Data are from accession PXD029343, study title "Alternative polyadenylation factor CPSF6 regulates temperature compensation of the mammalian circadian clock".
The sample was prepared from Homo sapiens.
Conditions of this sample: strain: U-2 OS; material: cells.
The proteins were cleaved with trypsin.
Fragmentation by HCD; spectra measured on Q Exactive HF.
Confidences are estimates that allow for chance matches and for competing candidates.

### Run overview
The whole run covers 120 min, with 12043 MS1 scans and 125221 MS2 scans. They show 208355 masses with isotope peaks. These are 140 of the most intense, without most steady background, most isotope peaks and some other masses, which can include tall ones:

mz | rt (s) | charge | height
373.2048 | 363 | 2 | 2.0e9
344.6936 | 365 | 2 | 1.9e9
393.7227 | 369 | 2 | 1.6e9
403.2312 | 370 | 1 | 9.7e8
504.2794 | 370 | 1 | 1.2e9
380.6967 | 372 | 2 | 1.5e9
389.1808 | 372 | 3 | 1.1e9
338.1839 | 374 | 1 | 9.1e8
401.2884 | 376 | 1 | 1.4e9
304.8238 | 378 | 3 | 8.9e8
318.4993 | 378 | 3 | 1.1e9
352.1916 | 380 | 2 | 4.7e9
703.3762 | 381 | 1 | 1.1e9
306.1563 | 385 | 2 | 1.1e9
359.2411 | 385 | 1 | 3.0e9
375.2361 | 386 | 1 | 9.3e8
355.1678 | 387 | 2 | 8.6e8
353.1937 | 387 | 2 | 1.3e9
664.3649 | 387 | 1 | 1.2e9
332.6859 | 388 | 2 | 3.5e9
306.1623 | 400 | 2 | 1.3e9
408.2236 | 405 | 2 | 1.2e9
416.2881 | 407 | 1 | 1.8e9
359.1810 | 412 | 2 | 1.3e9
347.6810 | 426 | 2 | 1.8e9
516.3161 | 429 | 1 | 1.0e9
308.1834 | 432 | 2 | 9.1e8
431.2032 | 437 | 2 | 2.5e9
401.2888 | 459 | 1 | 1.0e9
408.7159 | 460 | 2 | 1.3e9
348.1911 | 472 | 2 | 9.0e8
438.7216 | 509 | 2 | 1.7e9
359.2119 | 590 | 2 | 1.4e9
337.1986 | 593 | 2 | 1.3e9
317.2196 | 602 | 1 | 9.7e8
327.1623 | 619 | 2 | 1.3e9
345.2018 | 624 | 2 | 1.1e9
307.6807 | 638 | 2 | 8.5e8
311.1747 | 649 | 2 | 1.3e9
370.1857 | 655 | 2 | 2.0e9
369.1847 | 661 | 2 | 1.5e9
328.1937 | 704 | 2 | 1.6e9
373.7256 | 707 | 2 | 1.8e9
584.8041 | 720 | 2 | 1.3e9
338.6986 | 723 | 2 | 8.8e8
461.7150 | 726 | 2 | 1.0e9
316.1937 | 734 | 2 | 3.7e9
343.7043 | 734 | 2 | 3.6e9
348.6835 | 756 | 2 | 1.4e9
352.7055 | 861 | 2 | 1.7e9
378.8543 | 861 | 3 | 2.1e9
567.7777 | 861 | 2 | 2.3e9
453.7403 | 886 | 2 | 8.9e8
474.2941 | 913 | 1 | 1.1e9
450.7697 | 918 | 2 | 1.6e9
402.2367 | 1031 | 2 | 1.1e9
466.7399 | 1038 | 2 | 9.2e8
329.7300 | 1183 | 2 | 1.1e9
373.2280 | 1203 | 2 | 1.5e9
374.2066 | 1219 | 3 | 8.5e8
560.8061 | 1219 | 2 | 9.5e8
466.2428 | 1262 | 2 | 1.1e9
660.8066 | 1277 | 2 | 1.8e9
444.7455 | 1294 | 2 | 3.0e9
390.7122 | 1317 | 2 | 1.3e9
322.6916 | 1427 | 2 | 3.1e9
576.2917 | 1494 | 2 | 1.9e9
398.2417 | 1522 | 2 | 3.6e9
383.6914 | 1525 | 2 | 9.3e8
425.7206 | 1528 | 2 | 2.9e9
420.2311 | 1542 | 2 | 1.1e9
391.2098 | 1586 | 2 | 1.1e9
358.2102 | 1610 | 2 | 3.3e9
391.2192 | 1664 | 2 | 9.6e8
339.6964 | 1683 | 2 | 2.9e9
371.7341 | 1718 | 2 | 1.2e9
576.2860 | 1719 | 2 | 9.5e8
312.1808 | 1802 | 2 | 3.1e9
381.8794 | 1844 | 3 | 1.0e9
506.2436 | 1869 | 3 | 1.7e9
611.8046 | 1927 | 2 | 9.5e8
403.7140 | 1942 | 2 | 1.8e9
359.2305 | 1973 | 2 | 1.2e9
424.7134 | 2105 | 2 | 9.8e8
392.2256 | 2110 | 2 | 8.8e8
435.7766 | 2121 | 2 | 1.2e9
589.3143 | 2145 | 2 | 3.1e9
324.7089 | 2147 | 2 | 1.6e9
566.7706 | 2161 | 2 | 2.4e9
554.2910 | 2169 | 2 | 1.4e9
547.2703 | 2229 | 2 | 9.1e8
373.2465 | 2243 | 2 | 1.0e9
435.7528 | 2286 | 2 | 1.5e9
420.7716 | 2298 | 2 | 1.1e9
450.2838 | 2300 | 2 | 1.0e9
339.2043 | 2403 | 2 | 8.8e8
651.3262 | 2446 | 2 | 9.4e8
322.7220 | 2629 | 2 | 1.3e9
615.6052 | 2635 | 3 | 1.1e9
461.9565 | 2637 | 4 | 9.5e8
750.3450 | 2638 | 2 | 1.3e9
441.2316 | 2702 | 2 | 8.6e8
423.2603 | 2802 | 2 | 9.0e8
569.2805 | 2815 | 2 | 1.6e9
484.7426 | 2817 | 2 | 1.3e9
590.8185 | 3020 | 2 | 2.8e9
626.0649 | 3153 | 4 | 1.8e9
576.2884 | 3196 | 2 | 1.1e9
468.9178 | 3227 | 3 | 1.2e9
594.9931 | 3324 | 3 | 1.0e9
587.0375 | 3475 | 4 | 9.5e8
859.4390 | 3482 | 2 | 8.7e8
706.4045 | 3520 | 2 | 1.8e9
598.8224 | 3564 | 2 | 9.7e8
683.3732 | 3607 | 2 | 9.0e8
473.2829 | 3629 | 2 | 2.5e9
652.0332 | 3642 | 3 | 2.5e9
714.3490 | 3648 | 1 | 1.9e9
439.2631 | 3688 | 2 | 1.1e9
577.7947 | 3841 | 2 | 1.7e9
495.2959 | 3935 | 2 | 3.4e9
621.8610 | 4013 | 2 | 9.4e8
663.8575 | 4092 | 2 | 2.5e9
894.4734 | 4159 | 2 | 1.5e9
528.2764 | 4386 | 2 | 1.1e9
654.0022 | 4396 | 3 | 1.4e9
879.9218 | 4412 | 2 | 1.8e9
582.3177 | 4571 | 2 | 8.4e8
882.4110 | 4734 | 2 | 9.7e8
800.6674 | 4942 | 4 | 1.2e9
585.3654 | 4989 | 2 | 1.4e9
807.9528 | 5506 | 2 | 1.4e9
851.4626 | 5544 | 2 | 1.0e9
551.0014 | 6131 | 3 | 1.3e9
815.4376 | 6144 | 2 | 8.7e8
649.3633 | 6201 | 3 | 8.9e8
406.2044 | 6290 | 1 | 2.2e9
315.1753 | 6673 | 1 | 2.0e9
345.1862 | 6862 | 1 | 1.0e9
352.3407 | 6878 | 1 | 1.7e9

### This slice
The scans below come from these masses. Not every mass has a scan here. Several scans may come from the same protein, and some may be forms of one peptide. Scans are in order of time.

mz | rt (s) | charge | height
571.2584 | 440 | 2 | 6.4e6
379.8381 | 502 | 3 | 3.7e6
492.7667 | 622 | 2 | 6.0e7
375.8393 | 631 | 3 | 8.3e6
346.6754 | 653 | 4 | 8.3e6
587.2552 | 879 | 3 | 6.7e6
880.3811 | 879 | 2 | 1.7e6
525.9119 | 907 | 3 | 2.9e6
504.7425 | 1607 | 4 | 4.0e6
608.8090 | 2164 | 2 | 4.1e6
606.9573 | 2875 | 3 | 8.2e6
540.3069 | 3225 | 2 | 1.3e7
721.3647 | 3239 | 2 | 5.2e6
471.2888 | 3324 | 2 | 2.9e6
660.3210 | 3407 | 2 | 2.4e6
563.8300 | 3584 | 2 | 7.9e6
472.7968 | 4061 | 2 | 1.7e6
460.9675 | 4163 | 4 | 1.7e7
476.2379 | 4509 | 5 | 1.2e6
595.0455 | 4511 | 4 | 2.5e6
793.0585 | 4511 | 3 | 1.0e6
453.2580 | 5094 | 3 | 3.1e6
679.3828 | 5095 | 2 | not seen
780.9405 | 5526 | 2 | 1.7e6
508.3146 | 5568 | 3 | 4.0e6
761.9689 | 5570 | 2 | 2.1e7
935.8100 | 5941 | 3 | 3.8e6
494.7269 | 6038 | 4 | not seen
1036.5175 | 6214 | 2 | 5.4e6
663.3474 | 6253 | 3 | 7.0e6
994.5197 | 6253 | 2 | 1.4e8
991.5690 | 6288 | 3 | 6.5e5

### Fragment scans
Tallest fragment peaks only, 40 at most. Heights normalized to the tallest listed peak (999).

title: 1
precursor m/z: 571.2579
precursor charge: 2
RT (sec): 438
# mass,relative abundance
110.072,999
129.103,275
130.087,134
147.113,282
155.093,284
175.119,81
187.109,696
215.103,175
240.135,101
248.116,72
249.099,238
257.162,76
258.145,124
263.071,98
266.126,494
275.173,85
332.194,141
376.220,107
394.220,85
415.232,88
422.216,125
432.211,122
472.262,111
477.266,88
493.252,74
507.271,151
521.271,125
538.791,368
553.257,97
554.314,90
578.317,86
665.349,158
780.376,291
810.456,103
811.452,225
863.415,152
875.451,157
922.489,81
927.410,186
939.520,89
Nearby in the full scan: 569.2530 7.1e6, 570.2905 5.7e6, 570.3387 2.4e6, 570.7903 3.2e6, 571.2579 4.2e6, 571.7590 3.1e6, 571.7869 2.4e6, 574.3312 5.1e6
Suggested sequence: DVM[Oxidation]DSTTTQK
Estimated probability: 0.99
Peak assignments: 129.103: y1-18 | 130.087: y1-17 | 147.113: y1 | 187.109: a2 | 215.103: b2 | 257.162: y2-18 | 258.145: y2-17 | 275.173: y2 | 376.220: y3 | 432.211: TTTQ internal | 477.266: y4 | 578.317: y5 | 665.349: y6 | 780.376: y7 | 863.415: y8-64 | 927.410: y8

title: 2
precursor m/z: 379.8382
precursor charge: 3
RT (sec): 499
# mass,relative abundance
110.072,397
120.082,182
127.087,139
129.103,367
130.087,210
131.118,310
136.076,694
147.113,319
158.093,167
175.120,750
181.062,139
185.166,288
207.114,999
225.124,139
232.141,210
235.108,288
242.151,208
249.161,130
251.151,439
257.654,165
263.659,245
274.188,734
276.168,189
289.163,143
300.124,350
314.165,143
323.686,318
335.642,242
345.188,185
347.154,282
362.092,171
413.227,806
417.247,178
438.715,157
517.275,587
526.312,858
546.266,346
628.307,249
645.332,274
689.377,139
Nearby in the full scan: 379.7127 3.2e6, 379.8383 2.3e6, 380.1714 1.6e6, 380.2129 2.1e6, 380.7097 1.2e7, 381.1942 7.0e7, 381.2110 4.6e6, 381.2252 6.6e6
Suggested sequence: NM[Oxidation]DDDRLSR
Estimated probability: 0.90
Peak assignments: 158.093: y1-17 | 175.120: y1 | 257.654: y4-17^2+ | 323.686: y5^2+ | 438.715: y7^2+

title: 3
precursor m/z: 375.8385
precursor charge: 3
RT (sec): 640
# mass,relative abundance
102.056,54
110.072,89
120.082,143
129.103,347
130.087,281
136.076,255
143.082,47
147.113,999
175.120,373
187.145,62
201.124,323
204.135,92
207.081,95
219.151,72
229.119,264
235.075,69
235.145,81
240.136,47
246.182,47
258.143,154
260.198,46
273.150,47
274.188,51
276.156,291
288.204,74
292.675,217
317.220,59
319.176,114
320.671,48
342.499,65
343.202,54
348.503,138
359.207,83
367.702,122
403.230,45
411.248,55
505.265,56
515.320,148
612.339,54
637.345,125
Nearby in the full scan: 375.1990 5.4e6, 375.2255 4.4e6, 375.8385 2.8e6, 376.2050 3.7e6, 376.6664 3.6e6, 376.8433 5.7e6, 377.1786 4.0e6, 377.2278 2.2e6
Suggested sequence: EDM[Oxidation]PPEHVR
Estimated probability: 0.99
Peak assignments: 102.056: a1 | 110.072: imm(H) | 175.120: y1 | 274.188: y2 | 319.176: y5^2+ | 367.702: y6^2+ | 411.248: y3 | 637.345: y5

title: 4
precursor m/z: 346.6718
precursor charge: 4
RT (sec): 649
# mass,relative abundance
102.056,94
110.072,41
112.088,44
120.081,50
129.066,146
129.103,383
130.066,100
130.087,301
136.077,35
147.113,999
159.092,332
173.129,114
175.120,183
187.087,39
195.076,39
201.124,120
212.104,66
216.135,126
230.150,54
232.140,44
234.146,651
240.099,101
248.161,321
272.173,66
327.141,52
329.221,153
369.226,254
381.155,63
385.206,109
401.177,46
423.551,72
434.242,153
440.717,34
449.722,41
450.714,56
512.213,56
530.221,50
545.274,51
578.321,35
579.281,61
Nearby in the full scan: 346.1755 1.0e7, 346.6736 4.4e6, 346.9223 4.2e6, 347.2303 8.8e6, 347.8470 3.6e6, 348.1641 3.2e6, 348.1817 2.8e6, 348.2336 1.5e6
Suggested sequence: DDRVEERDPPR
Estimated probability: 0.90
Peak assignments: 102.056: imm(E) | 112.088: imm(R-17) | 175.120: y1 | 272.173: y2 | 369.226: y3 | 385.206: y6^2+ | 423.551: y10^3+ | 440.717: y7-18^2+ | 449.722: y7^2+ | 450.714: b7^2+

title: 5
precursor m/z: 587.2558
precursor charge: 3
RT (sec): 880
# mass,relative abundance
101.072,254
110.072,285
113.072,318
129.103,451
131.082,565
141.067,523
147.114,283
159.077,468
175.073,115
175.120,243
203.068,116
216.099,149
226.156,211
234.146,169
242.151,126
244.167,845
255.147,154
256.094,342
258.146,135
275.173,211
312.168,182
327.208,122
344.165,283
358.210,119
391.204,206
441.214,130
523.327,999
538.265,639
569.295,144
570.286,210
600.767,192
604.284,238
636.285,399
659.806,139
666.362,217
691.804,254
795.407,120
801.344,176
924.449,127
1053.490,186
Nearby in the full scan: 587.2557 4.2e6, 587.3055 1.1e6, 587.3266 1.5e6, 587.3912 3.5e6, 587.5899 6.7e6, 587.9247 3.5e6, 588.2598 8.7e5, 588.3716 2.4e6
Suggested sequence: GTDSQAM[Oxidation]EEEKPEGHV
Estimated probability: 0.99
Peak assignments: 101.072: imm(Q) | 110.072: imm(H) | 131.082: a2 | 141.067: b2-18 | 159.077: b2 | 175.073: DS-28 internal | 203.068: DS internal | 216.099: SQ internal | 226.156: KP internal | 255.147: y2 | 256.094: b3-18 | 258.146: EK internal | 312.168: y3 | 441.214: y4 | 538.265: y5 | 600.767: y10^2+ | 604.284: y11-64^2+ | 636.285: y11^2+ | 666.362: y6 | 691.804: y12-17^2+ | 795.407: y7 | 801.344: y14^2+ | 924.449: y8 | 1053.490: y9

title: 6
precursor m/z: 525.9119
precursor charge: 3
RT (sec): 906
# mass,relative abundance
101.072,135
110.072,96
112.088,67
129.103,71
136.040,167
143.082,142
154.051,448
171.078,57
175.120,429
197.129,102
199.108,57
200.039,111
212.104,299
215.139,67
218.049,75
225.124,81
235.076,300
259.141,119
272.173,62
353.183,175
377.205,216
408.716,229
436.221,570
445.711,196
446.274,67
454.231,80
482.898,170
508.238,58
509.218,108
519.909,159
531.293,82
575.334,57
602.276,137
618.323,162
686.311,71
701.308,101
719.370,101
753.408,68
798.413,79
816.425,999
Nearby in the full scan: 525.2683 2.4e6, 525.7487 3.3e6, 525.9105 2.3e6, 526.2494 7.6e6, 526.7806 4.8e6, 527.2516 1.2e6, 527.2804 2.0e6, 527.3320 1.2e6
Suggested sequence: ESRPSEEREWDR
Estimated probability: 0.90
Peak assignments: 112.088: imm(R-17) | 175.120: y1 | 445.711: y6^2+ | 482.898: y11^3+ | 519.909: prec-18^3+ | 602.276: y9^2+ | 686.311: b6 | 701.308: b11^2+

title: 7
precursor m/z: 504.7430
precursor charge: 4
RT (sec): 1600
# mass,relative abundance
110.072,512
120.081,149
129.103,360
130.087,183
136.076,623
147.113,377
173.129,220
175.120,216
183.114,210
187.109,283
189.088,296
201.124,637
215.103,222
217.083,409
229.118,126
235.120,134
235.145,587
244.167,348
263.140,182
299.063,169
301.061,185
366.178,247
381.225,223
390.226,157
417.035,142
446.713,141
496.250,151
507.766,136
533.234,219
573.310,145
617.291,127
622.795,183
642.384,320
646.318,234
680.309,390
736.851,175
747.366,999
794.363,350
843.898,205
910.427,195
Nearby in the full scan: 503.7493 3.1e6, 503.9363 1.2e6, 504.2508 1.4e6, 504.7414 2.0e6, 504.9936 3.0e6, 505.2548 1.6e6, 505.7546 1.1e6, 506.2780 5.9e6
Suggested sequence: LSEVDIDDDERPHNPHK
Estimated probability: 0.99
Peak assignments: 110.072: imm(H) | 129.103: y1-18 | 130.087: y1-17 | 147.113: y1 | 173.129: a2 | 183.114: b2-18 | 201.124: b2 | 381.225: y3 | 507.766: y8^2+ | 622.795: y10^2+ | 680.309: y11^2+ | 736.851: y12^2+ | 794.363: y13^2+ | 843.898: y14^2+

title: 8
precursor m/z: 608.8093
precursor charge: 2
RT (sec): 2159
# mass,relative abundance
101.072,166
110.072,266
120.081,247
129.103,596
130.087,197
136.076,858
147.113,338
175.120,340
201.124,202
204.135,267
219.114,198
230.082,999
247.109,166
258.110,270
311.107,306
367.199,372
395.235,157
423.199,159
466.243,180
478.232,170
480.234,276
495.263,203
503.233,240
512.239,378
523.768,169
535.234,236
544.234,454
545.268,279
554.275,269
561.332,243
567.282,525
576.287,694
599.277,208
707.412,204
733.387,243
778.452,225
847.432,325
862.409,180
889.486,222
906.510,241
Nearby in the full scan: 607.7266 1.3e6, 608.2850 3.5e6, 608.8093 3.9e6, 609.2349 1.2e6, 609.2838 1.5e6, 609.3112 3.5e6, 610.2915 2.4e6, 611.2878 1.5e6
Suggested sequence: YM[Oxidation]QAVIQYGK
Estimated probability: 0.99
Peak assignments: 101.072: imm(Q) | 129.103: y1-18 | 130.087: y1-17 | 136.076: imm(Y) | 147.113: y1 | 204.135: y2 | 247.109: b2-64 | 311.107: b2 | 367.199: y3 | 478.232: y4-17 | 495.263: y4 | 707.412: y6 | 778.452: y7 | 889.486: y8-17 | 906.510: y8

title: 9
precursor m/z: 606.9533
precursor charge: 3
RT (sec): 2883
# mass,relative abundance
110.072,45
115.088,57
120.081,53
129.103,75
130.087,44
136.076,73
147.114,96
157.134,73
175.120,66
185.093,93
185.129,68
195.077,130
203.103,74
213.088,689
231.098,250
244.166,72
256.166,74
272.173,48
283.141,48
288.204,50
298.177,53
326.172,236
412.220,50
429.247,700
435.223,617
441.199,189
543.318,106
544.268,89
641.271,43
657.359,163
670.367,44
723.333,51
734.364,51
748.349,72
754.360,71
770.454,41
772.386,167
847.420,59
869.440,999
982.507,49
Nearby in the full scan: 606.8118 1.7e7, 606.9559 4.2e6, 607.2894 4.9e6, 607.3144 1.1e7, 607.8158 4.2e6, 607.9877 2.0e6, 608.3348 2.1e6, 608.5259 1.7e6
Suggested sequence: AAVM[Oxidation]HDILDM[Dioxidation]MPEGIK
Estimated probability: 0.20
Lower-ranked matches: AAVM[Oxidation]HDILDMM[Dioxidation]PEGIK [0.15]
The site of the modification is ambiguous.
Peak assignments, assuming the first: 110.072: imm(H) | 115.088: a2 | 129.103: y1-18 | 130.087: y1-17 | 147.114: y1 | 543.318: y5 | 641.271: b6 | 754.360: b7

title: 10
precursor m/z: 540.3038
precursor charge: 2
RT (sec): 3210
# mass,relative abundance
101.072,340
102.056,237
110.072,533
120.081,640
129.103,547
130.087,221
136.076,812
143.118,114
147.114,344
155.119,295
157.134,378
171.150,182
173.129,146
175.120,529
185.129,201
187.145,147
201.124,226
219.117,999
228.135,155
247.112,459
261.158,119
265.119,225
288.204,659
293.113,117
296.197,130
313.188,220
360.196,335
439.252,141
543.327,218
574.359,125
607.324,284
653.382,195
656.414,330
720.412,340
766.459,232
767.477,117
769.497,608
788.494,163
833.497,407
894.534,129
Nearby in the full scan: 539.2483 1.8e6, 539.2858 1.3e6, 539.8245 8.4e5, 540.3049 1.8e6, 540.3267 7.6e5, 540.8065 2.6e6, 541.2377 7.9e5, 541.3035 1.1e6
Suggested sequence: M[Oxidation]VLLTM[Oxidation]IAR
Estimated probability: 0.99
Peak assignments: 175.120: y1 | 219.117: a2 | 247.112: b2 | 296.197: b3-64 | 360.196: b3 | 543.327: y5-64 | 607.324: y5 | 656.414: y6-64 | 720.412: y6 | 769.497: y7-64 | 833.497: y7

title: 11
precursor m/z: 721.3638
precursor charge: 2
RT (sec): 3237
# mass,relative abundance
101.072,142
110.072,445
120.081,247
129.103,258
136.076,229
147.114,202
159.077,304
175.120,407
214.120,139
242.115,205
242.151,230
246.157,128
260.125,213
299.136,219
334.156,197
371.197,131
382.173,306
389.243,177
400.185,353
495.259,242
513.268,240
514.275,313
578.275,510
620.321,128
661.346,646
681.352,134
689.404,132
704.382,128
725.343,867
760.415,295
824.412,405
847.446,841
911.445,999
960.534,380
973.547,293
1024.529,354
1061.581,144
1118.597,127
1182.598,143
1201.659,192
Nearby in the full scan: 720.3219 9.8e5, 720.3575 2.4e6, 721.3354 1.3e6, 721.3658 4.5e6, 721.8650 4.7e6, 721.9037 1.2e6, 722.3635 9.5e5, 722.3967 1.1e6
Suggested sequence: TGTGTLSVFGM[Oxidation]QAR
Estimated probability: 0.99
Peak assignments: 101.072: imm(Q) | 120.081: imm(F) | 159.077: b2 | 175.120: y1 | 242.115: b3-18 | 246.157: y2 | 260.125: b3 | 299.136: b4-18 | 400.185: b5-18 | 513.268: b6-18 | 514.275: y5-64 | 578.275: y5 | 661.346: y6-64 | 725.343: y6 | 760.415: y7-64 | 824.412: y7 | 847.446: y8-64 | 911.445: y8 | 960.534: y9-64 | 1024.529: y9 | 1061.581: y10-64 | 1118.597: y11-64 | 1182.598: y11

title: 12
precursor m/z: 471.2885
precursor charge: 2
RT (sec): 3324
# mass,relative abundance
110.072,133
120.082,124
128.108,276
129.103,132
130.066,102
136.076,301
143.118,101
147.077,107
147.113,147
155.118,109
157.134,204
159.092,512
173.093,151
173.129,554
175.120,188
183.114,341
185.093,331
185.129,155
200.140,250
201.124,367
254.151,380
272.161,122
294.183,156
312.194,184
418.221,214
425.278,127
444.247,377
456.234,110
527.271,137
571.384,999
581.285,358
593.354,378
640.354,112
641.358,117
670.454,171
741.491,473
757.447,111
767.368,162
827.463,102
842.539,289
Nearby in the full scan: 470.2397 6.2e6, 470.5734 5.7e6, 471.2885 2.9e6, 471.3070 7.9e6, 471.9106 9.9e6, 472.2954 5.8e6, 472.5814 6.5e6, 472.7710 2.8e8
Suggested sequence: LALSIPAEK
Estimated probability: 0.90
Peak assignments: 129.103: y1-18 | 147.113: y1 | 157.134: a2 | 185.129: b2 | 444.247: y4 | 757.447: y7
Probable second peptide in the scan: VTAVPTLLK, charge 2, m/z 471.31; its peaks: 201.124: b2 | 272.161: b3 | 571.384: y5 | 670.454: y6 | 741.491: y7 | 842.539: y8

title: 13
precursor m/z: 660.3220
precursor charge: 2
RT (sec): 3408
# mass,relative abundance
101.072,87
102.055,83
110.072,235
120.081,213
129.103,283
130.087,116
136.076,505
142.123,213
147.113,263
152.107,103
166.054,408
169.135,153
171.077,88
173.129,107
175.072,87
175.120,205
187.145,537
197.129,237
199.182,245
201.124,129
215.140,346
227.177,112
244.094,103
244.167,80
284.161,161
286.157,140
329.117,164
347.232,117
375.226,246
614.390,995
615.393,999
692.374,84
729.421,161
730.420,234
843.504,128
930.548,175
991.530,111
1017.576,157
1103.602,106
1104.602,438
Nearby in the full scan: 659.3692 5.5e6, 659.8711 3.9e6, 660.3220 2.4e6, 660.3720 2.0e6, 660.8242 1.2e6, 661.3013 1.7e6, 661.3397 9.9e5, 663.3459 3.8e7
Suggested sequence: LIVDHNIADYM[Oxidation]
Estimated probability: 0.60
Peak assignments: 102.055: y1-64 | 110.072: imm(H) | 136.076: imm(Y) | 166.054: y1 | 199.182: a2 | 227.177: b2 | 329.117: y2 | 692.374: b6 | 991.530: b9

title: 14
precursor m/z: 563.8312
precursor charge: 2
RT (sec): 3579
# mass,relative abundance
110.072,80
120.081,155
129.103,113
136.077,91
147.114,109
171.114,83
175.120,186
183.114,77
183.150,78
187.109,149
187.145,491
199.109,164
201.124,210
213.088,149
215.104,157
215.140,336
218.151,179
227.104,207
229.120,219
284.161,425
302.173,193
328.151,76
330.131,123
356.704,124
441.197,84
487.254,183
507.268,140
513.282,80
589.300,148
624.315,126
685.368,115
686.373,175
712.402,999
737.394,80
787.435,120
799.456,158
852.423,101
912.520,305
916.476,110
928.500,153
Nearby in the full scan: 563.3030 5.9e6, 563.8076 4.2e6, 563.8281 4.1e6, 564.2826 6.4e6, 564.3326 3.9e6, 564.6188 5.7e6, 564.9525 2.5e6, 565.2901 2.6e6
Suggested sequence: TLSIPITPER
Estimated probability: 0.60
Peak assignments: 171.114: TP-28 internal | 175.120: y1 | 183.114: LS-18 internal | 187.145: a2 | 199.109: TP internal | 201.124: LS internal | 215.140: b2 | 227.104: PE internal | 284.161: b3-18 | 302.173: b3 | 328.151: TPE internal | 356.704: y6^2+ | 712.402: y6 | 912.520: y8

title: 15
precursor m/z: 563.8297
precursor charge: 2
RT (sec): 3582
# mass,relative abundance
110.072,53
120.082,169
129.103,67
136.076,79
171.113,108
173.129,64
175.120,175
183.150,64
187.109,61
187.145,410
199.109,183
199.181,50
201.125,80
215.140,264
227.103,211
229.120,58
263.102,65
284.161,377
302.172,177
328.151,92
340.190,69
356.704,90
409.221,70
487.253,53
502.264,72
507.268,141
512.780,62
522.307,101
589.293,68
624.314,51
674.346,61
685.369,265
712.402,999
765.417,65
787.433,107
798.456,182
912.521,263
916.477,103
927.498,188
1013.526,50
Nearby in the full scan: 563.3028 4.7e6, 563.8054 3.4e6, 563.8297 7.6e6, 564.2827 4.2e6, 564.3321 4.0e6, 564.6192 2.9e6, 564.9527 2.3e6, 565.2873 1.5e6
Suggested sequence: TLSIPITPER
Estimated probability: 0.99
Peak assignments: 171.113: TP-28 internal | 173.129: LS-28 internal | 175.120: y1 | 187.145: a2 | 199.109: TP internal | 201.125: LS internal | 215.140: b2 | 227.103: PE internal | 284.161: b3-18 | 302.172: b3 | 328.151: TPE internal | 356.704: y6^2+ | 502.264: y4 | 712.402: y6 | 912.521: y8

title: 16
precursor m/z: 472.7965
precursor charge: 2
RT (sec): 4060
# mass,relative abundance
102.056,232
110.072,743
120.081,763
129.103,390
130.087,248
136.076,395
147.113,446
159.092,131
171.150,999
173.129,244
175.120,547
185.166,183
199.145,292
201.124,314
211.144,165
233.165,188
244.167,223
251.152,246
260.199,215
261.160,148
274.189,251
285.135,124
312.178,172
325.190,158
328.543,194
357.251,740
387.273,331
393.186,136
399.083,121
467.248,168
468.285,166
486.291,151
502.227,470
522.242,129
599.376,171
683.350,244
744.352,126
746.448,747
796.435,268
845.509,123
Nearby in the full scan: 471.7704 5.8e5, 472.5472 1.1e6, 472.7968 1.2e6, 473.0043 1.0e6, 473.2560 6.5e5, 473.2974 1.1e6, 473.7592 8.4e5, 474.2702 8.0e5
Suggested sequence: VVFLEPLK
Estimated probability: 0.99
Peak assignments: 102.056: imm(E) | 120.081: imm(F) | 129.103: y1-18 | 130.087: y1-17 | 147.113: y1 | 171.150: a2 | 199.145: b2 | 211.144: PL internal | 233.165: FL-28 internal | 260.199: y2 | 261.160: FL internal | 357.251: y3 | 468.285: y4-18 | 486.291: y4 | 599.376: y5 | 746.448: y6 | 845.509: y7
Probable second peptide in the scan: TRDELEVIHLIEEHR, charge 4, m/z 473.00; its peaks: 175.120: y1 | 312.178: y2 | 502.227: b4 | 683.350: y5 | 744.352: b6 | 796.435: y6

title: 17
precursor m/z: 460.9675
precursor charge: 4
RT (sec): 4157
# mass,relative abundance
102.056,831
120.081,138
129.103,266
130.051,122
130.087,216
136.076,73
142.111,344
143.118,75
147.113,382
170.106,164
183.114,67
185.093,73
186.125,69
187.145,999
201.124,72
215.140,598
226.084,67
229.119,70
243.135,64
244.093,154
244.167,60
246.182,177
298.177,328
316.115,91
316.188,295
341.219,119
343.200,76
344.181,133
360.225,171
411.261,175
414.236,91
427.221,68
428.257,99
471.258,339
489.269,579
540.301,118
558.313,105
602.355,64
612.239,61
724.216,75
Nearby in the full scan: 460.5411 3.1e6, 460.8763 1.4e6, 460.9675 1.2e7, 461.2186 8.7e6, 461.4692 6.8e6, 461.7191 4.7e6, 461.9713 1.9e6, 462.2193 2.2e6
Suggested sequence: unknown

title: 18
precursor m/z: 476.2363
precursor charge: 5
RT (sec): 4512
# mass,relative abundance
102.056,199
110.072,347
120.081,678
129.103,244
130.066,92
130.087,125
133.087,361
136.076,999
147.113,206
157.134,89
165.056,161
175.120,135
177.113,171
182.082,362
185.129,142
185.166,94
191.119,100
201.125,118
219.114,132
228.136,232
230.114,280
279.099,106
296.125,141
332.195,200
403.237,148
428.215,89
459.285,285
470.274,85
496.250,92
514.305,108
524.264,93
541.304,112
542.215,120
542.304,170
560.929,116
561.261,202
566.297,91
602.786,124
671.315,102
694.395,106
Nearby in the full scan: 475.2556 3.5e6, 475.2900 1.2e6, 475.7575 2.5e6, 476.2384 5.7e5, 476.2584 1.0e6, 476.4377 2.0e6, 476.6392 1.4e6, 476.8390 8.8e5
Suggested sequence: LAFAYLEDLHSEFDEQHGKK
Estimated probability: 0.90
Peak assignments: 102.056: imm(E) | 110.072: imm(H) | 120.081: imm(F) | 129.103: y1-18 | 130.087: y1-17 | 136.076: imm(Y) | 147.113: y1 | 157.134: a2 | 185.129: b2 | 191.119: AF-28 internal | 219.114: AF internal | 332.195: b3 | 403.237: b4 | 566.297: b5 | 602.786: y10^2+ | 671.315: y11^2+

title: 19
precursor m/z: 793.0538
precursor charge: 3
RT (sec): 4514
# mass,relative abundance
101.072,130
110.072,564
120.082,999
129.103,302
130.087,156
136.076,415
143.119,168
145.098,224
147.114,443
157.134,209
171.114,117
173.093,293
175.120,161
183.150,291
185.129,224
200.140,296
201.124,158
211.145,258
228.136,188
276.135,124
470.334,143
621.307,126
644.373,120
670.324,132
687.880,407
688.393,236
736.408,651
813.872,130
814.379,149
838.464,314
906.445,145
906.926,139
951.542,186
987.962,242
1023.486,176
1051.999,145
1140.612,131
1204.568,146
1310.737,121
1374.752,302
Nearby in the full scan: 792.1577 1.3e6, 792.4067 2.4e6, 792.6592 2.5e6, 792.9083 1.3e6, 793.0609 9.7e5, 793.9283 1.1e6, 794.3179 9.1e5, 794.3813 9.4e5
Suggested sequence: LAFAYLEDLHSEFDEQHGKK
Estimated probability: 0.90
Peak assignments: 101.072: imm(Q) | 110.072: imm(H) | 120.082: imm(F) | 129.103: y1-18 | 130.087: y1-17 | 136.076: imm(Y) | 147.114: y1 | 157.134: a2 | 185.129: b2 | 906.445: y15^2+ | 987.962: y16^2+ | 1023.486: b17^2+ | 1051.999: b18^2+ | 1204.568: y10

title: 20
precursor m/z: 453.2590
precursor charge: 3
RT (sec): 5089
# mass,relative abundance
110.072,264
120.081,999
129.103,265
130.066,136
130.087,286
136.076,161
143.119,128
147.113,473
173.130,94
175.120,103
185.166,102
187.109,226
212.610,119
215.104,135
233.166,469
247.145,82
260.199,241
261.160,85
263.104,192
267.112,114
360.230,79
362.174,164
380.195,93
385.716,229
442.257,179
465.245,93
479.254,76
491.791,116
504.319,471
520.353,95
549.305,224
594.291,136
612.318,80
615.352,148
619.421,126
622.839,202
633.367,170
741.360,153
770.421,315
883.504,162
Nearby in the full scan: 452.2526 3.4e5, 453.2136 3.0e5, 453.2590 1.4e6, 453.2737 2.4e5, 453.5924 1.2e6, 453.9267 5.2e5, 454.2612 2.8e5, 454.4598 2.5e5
Suggested sequence: LFDVLHEPFLK
Estimated probability: 0.99
Peak assignments: 110.072: imm(H) | 120.081: imm(F) | 129.103: y1-18 | 130.087: y1-17 | 147.113: y1 | 187.109: DV-28 internal | 215.104: DV internal | 233.166: a2 | 260.199: y2 | 261.160: b2 | 263.104: FD internal | 362.174: FDV internal | 380.195: LHE internal | 385.716: y6^2+ | 442.257: y7^2+ | 465.245: DVLH internal | 491.791: y8^2+ | 504.319: y4 | 549.305: y9^2+ | 615.352: y5-18 | 622.839: y10^2+ | 633.367: y5 | 770.421: y6 | 883.504: y7

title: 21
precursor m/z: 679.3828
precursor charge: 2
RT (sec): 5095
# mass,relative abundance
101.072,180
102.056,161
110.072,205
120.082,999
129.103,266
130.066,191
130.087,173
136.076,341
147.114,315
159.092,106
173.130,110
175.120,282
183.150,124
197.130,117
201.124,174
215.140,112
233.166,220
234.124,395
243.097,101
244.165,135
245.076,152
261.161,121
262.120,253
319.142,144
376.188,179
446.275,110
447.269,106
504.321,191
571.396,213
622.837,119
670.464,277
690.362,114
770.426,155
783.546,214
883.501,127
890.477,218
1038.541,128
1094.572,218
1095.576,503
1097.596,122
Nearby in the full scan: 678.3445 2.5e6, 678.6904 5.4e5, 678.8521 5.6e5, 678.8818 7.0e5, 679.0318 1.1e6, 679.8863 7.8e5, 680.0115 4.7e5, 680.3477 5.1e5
Same neutral mass as scan 20, in a different charge state and at about the same time. Shared peaks include scan 20's b2, y1, y4, y6, y7 and y10^2+.
Suggested sequence: LFDVLHEPFLK
Estimated probability: 0.99
Peak assignments: 102.056: imm(E) | 110.072: imm(H) | 120.082: imm(F) | 129.103: y1-18 | 130.087: y1-17 | 147.114: y1 | 233.166: a2 | 261.161: b2 | 376.188: b3 | 504.321: y4 | 622.837: y10^2+ | 770.426: y6 | 883.501: y7 | 1097.596: y9

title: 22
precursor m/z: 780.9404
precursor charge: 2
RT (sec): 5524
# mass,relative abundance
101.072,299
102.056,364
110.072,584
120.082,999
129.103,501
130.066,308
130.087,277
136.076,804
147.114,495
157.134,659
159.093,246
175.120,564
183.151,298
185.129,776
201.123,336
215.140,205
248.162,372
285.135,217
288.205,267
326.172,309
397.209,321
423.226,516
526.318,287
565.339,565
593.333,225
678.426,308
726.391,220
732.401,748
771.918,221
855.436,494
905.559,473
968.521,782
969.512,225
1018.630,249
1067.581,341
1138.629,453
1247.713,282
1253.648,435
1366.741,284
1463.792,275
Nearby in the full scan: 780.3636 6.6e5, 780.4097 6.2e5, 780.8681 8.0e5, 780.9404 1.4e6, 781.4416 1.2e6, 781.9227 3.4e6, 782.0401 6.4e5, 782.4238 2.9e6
Suggested sequence: LAEN[Deamidated]NINLIFAVTK
Estimated probability: 0.65
Lower-ranked matches: LAENN[Deamidated]INLIFAVTK [0.30]
The site of the modification is ambiguous.
Peak assignments, assuming the first: 102.056: imm(E) | 120.082: imm(F) | 129.103: y1-18 | 130.087: y1-17 | 147.114: y1 | 157.134: a2 | 185.129: b2 | 248.162: y2 | 565.339: y5 | 678.426: y6 | 905.559: y8 | 1018.630: y9 | 1247.713: y11

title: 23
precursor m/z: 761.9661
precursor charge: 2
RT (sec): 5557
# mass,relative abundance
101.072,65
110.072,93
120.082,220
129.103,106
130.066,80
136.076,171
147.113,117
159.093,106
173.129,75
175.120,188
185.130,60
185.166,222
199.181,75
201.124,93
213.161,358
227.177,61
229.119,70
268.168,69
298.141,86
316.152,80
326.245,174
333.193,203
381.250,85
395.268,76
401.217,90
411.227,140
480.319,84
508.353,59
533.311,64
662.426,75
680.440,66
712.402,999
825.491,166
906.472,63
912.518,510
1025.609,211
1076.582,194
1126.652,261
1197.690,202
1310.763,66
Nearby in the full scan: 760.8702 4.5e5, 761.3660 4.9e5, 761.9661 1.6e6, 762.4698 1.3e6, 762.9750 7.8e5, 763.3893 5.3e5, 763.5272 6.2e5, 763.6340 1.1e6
Compared with scan 15, the neutral mass is about 396.27 Da heavier. The peaks in common include that scan's y1, y6 and y8.
Suggested sequence: VLLATLSIPITPER
Estimated probability: 0.99
Peak assignments: 173.129: LS-28 internal | 175.120: y1 | 185.130: LA internal | 185.166: a2 | 199.181: LL-28 internal | 201.124: LS internal | 213.161: b2 | 227.177: LL internal | 326.245: b3 | 401.217: y3 | 480.319: b5-18 | 680.440: b7-18 | 712.402: y6 | 825.491: y7 | 912.518: y8 | 1025.609: y9 | 1126.652: y10 | 1197.690: y11 | 1310.763: y12

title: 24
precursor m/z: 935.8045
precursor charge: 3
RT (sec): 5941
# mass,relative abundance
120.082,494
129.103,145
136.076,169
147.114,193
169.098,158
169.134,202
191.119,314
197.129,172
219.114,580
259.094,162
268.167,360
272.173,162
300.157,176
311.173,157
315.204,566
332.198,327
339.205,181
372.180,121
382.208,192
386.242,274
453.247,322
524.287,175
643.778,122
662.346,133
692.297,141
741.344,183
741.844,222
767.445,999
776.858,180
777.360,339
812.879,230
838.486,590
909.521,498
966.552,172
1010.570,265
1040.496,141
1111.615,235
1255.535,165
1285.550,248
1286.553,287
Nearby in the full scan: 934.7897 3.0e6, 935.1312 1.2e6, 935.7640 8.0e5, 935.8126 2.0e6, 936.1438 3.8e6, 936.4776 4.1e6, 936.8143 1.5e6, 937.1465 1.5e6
Suggested sequence: AFLADPSAFVAAAPVAAATTAAPAAAAAPAK and an iron(III) ion in place of three protons (+52.911 Da), position not fixed by the fragments
Estimated probability: 0.40
Peak assignments: 120.082: imm(F) | 129.103: y1-18 | 147.114: y1 | 169.098: AP internal | 169.134: PV-28 internal | 191.119: a2 | 197.129: PV internal | 219.114: b2 | 268.167: APV internal | 311.173: AAAP internal | 315.204: y3 | 332.198: b3 | 339.205: AAPV internal | 382.208: PAAAA internal | 386.242: y4 | 453.247: PAAAAA internal | 767.445: y9 | 838.486: y10 | 909.521: y11 | 1010.570: y12 | 1111.615: y13 | 1285.550: b13 | 1286.553: b13 isotope

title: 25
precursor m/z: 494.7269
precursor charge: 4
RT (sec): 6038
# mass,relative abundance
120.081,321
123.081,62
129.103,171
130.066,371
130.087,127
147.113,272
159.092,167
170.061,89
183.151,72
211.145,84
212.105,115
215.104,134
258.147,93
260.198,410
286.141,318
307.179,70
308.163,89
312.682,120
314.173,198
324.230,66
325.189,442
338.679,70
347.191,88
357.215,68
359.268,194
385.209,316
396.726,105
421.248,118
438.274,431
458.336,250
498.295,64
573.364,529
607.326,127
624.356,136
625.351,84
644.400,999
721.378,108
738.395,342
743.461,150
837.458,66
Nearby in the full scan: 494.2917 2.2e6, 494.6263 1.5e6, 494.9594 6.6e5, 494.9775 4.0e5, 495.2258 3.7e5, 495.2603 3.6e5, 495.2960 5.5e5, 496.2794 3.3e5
Suggested sequence: no confident match
Seems to contain ions of: NPILWNVADVVIK, charge 3, m/z 494.29; its peaks: 147.113: y1 | 212.105: b2 | 260.198: y2 | 325.189: b3 | 359.268: y3 | 438.274: b4 | 458.336: y4 | 573.364: y5 | 644.400: y6 | 738.395: b6 | 743.461: y7 | 837.458: b7

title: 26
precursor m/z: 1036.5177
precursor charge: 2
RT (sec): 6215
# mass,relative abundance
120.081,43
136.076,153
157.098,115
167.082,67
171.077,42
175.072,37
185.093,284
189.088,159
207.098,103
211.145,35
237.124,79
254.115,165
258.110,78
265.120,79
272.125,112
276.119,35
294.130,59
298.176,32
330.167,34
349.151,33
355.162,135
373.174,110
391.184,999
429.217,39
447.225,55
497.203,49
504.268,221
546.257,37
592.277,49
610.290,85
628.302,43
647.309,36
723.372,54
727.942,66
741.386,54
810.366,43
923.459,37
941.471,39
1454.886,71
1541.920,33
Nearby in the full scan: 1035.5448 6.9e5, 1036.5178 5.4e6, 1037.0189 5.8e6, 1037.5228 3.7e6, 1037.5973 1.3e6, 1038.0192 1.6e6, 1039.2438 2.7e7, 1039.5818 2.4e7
Suggested sequence: TYYSLITSFSELYLPSST
Estimated probability: 0.90
Peak assignments: 120.081: imm(F) | 136.076: imm(Y) | 157.098: PS-28 internal | 167.082: PS-18 internal | 175.072: SS internal | 185.093: PS internal | 189.088: y2-18 | 207.098: y2 | 211.145: LP internal | 237.124: a2 | 254.115: PSS-18 internal | 265.120: b2 | 272.125: PSS internal | 276.119: y3-18 | 294.130: y3 | 298.176: LPS internal | 330.167: SEL internal | 373.174: y4-18 | 391.184: y4 | 497.203: b4-18 | 504.268: y5 | 610.290: b5-18 | 628.302: b5 | 723.372: b6-18 | 741.386: b6

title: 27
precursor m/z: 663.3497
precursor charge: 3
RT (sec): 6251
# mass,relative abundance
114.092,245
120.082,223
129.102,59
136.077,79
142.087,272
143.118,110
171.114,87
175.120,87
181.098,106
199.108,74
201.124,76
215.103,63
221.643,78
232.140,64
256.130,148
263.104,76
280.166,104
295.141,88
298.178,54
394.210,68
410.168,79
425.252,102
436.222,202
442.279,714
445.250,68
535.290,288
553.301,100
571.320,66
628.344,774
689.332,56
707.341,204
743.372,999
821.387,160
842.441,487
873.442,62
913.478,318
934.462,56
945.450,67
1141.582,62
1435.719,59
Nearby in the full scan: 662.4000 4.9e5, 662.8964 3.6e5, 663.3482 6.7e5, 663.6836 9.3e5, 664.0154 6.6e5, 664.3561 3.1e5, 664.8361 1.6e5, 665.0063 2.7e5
Suggested sequence: [Acetyl]-VNPTVFFDIAVDGEPLGR
Estimated probability: 0.99
Peak assignments: 114.092: a1 | 120.082: imm(F) | 142.087: b1 | 143.118: AV-28 internal | 171.114: AV internal | 175.120: y1 | 181.098: PT-18 internal | 199.108: PT internal | 201.124: TV internal | 215.103: VD internal | 221.643: y4^2+ | 232.140: y2 | 256.130: b2 | 263.104: FD internal | 280.166: PTV-18 internal | 298.178: PTV internal | 425.252: y4-17 | 436.222: b4-18 | 442.279: y4 | 535.290: b5-18 | 553.301: b5 | 571.320: y5 | 628.344: y6 | 707.341: PTVFFD internal | 743.372: y7 | 842.441: y8 | 913.478: y9 | 1141.582: y11 | 1435.719: y13

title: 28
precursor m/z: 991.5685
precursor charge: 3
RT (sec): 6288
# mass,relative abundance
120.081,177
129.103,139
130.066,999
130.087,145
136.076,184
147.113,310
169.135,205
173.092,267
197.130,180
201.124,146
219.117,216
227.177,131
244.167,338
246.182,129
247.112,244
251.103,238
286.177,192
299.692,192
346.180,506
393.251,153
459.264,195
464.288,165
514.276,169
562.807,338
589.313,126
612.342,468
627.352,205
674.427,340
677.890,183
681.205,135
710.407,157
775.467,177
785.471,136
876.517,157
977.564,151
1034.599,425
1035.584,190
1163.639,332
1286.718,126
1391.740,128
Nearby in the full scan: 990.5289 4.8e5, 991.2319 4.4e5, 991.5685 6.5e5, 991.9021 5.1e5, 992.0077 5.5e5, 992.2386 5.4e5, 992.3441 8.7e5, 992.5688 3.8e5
Suggested sequence: M[Oxidation]VVLSVPAEVTVILLDIEGTTTPIAFVK isolated at M+1
Estimated probability: 0.99
Peak assignments: 120.081: imm(F) | 129.103: y1-18 | 130.087: y1-17 | 147.113: y1 | 197.130: y3^2+ | 201.124: LS internal | 219.117: a2 | 227.177: IL internal | 246.182: y2 | 247.112: b2 | 346.180: b3 | 393.251: y3 | 459.264: b4 | 464.288: y4 | 627.352: b6-18 | 674.427: y6 | 775.467: y7 | 876.517: y8 | 977.564: y9 | 1034.599: y10 | 1163.639: y11 | 1391.740: y13

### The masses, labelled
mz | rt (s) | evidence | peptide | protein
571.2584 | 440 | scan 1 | DVM[Oxidation]DSTTTQK | PRPF8
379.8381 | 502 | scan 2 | NM[Oxidation]DDDRLSR | EIF3A
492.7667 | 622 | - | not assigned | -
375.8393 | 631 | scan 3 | EDM[Oxidation]PPEHVR | PRPF8
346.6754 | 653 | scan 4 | DDRVEERDPPR | EIF3A
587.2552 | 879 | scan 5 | GTDSQAM[Oxidation]EEEKPEGHV | FKBP5
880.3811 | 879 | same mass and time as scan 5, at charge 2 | GTDSQAM[Oxidation]EEEKPEGHV | FKBP5
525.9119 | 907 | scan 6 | ESRPSEEREWDR | EIF3A
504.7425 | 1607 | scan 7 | LSEVDIDDDERPHNPHK | CWC27
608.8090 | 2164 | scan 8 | YM[Oxidation]QAVIQYGK | FKBP5
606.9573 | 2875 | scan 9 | AAVM[Oxidation]HDILDM[Dioxidation]MPEGIK (only a guess) | PRPF8, if the peptide is right
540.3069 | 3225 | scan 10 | M[Oxidation]VLLTM[Oxidation]IAR | SEC22B
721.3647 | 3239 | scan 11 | TGTGTLSVFGM[Oxidation]QAR | TYMS
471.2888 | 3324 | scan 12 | LALSIPAEK | UACA
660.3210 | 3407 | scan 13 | LIVDHNIADYM[Oxidation] (uncertain) | PRPF8, if the peptide is right
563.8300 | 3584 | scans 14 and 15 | TLSIPITPER | EIF3A
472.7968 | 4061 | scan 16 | VVFLEPLK | AMIGO2
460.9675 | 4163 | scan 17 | not assigned | -
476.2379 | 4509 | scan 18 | LAFAYLEDLHSEFDEQHGKK | SEC22B
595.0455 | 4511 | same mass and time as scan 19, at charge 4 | LAFAYLEDLHSEFDEQHGKK | SEC22B
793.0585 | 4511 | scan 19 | LAFAYLEDLHSEFDEQHGKK | SEC22B
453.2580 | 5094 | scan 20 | LFDVLHEPFLK | ERCC1
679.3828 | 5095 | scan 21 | LFDVLHEPFLK | ERCC1
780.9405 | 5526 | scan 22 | LAEN[Deamidated]NINLIFAVTK (site uncertain) | ITGB5
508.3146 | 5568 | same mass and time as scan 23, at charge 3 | VLLATLSIPITPER | EIF3A
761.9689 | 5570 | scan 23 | VLLATLSIPITPER | EIF3A
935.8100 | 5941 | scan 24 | AFLADPSAFVAAAPVAAATTAAPAAAAAPAK plus an iron(III) ion in place of three protons (+52.911 Da), site not determined (only a guess) | RPLP0, if the peptide is right
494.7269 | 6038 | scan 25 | not assigned | -
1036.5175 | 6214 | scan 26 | TYYSLITSFSELYLPSST | ENOPH1
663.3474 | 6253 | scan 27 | [Acetyl]-VNPTVFFDIAVDGEPLGR | PPIA
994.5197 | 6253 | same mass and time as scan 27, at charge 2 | [Acetyl]-VNPTVFFDIAVDGEPLGR | PPIA
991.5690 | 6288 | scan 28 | M[Oxidation]VVLSVPAEVTVILLDIEGTTTPIAFVK isolated at M+1 | ENOPH1

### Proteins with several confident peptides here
- Scans 1 and 3: 2 peptides of Pre-mRNA-processing-splicing factor 8 (PRPF8, Q6P2Q9). These scans cover residues 59-67 and 1650-1659 of its 2335 residues. Scans 9 and 13 may belong here too.
- Scans 2, 4, 6, 15 and 23: 5 peptides of Eukaryotic translation initiation factor 3 subunit A (EIF3A, Q14152). These scans cover residues 322-335, 1142-1150, 1194-1205 and 1318-1328 of its 1382 residues. Scan 14 may belong here too.
- Scans 5 and 8: 2 peptides of Peptidyl-prolyl cis-trans isomerase FKBP5 (FKBP5, Q13451). These scans cover residues 284-293 and 442-457 of its 457 residues.
- Scans 10, 18 and 19: 2 peptides of Vesicle-trafficking protein SEC22b (SEC22B, O75396). These scans cover residues 1-9 and 83-102 of its 215 residues.
- Scans 26 and 28: 2 peptides of Enolase-phosphatase E1 (ENOPH1, Q9UHY7). These scans cover residues 1-28 and 244-261 of its 261 residues.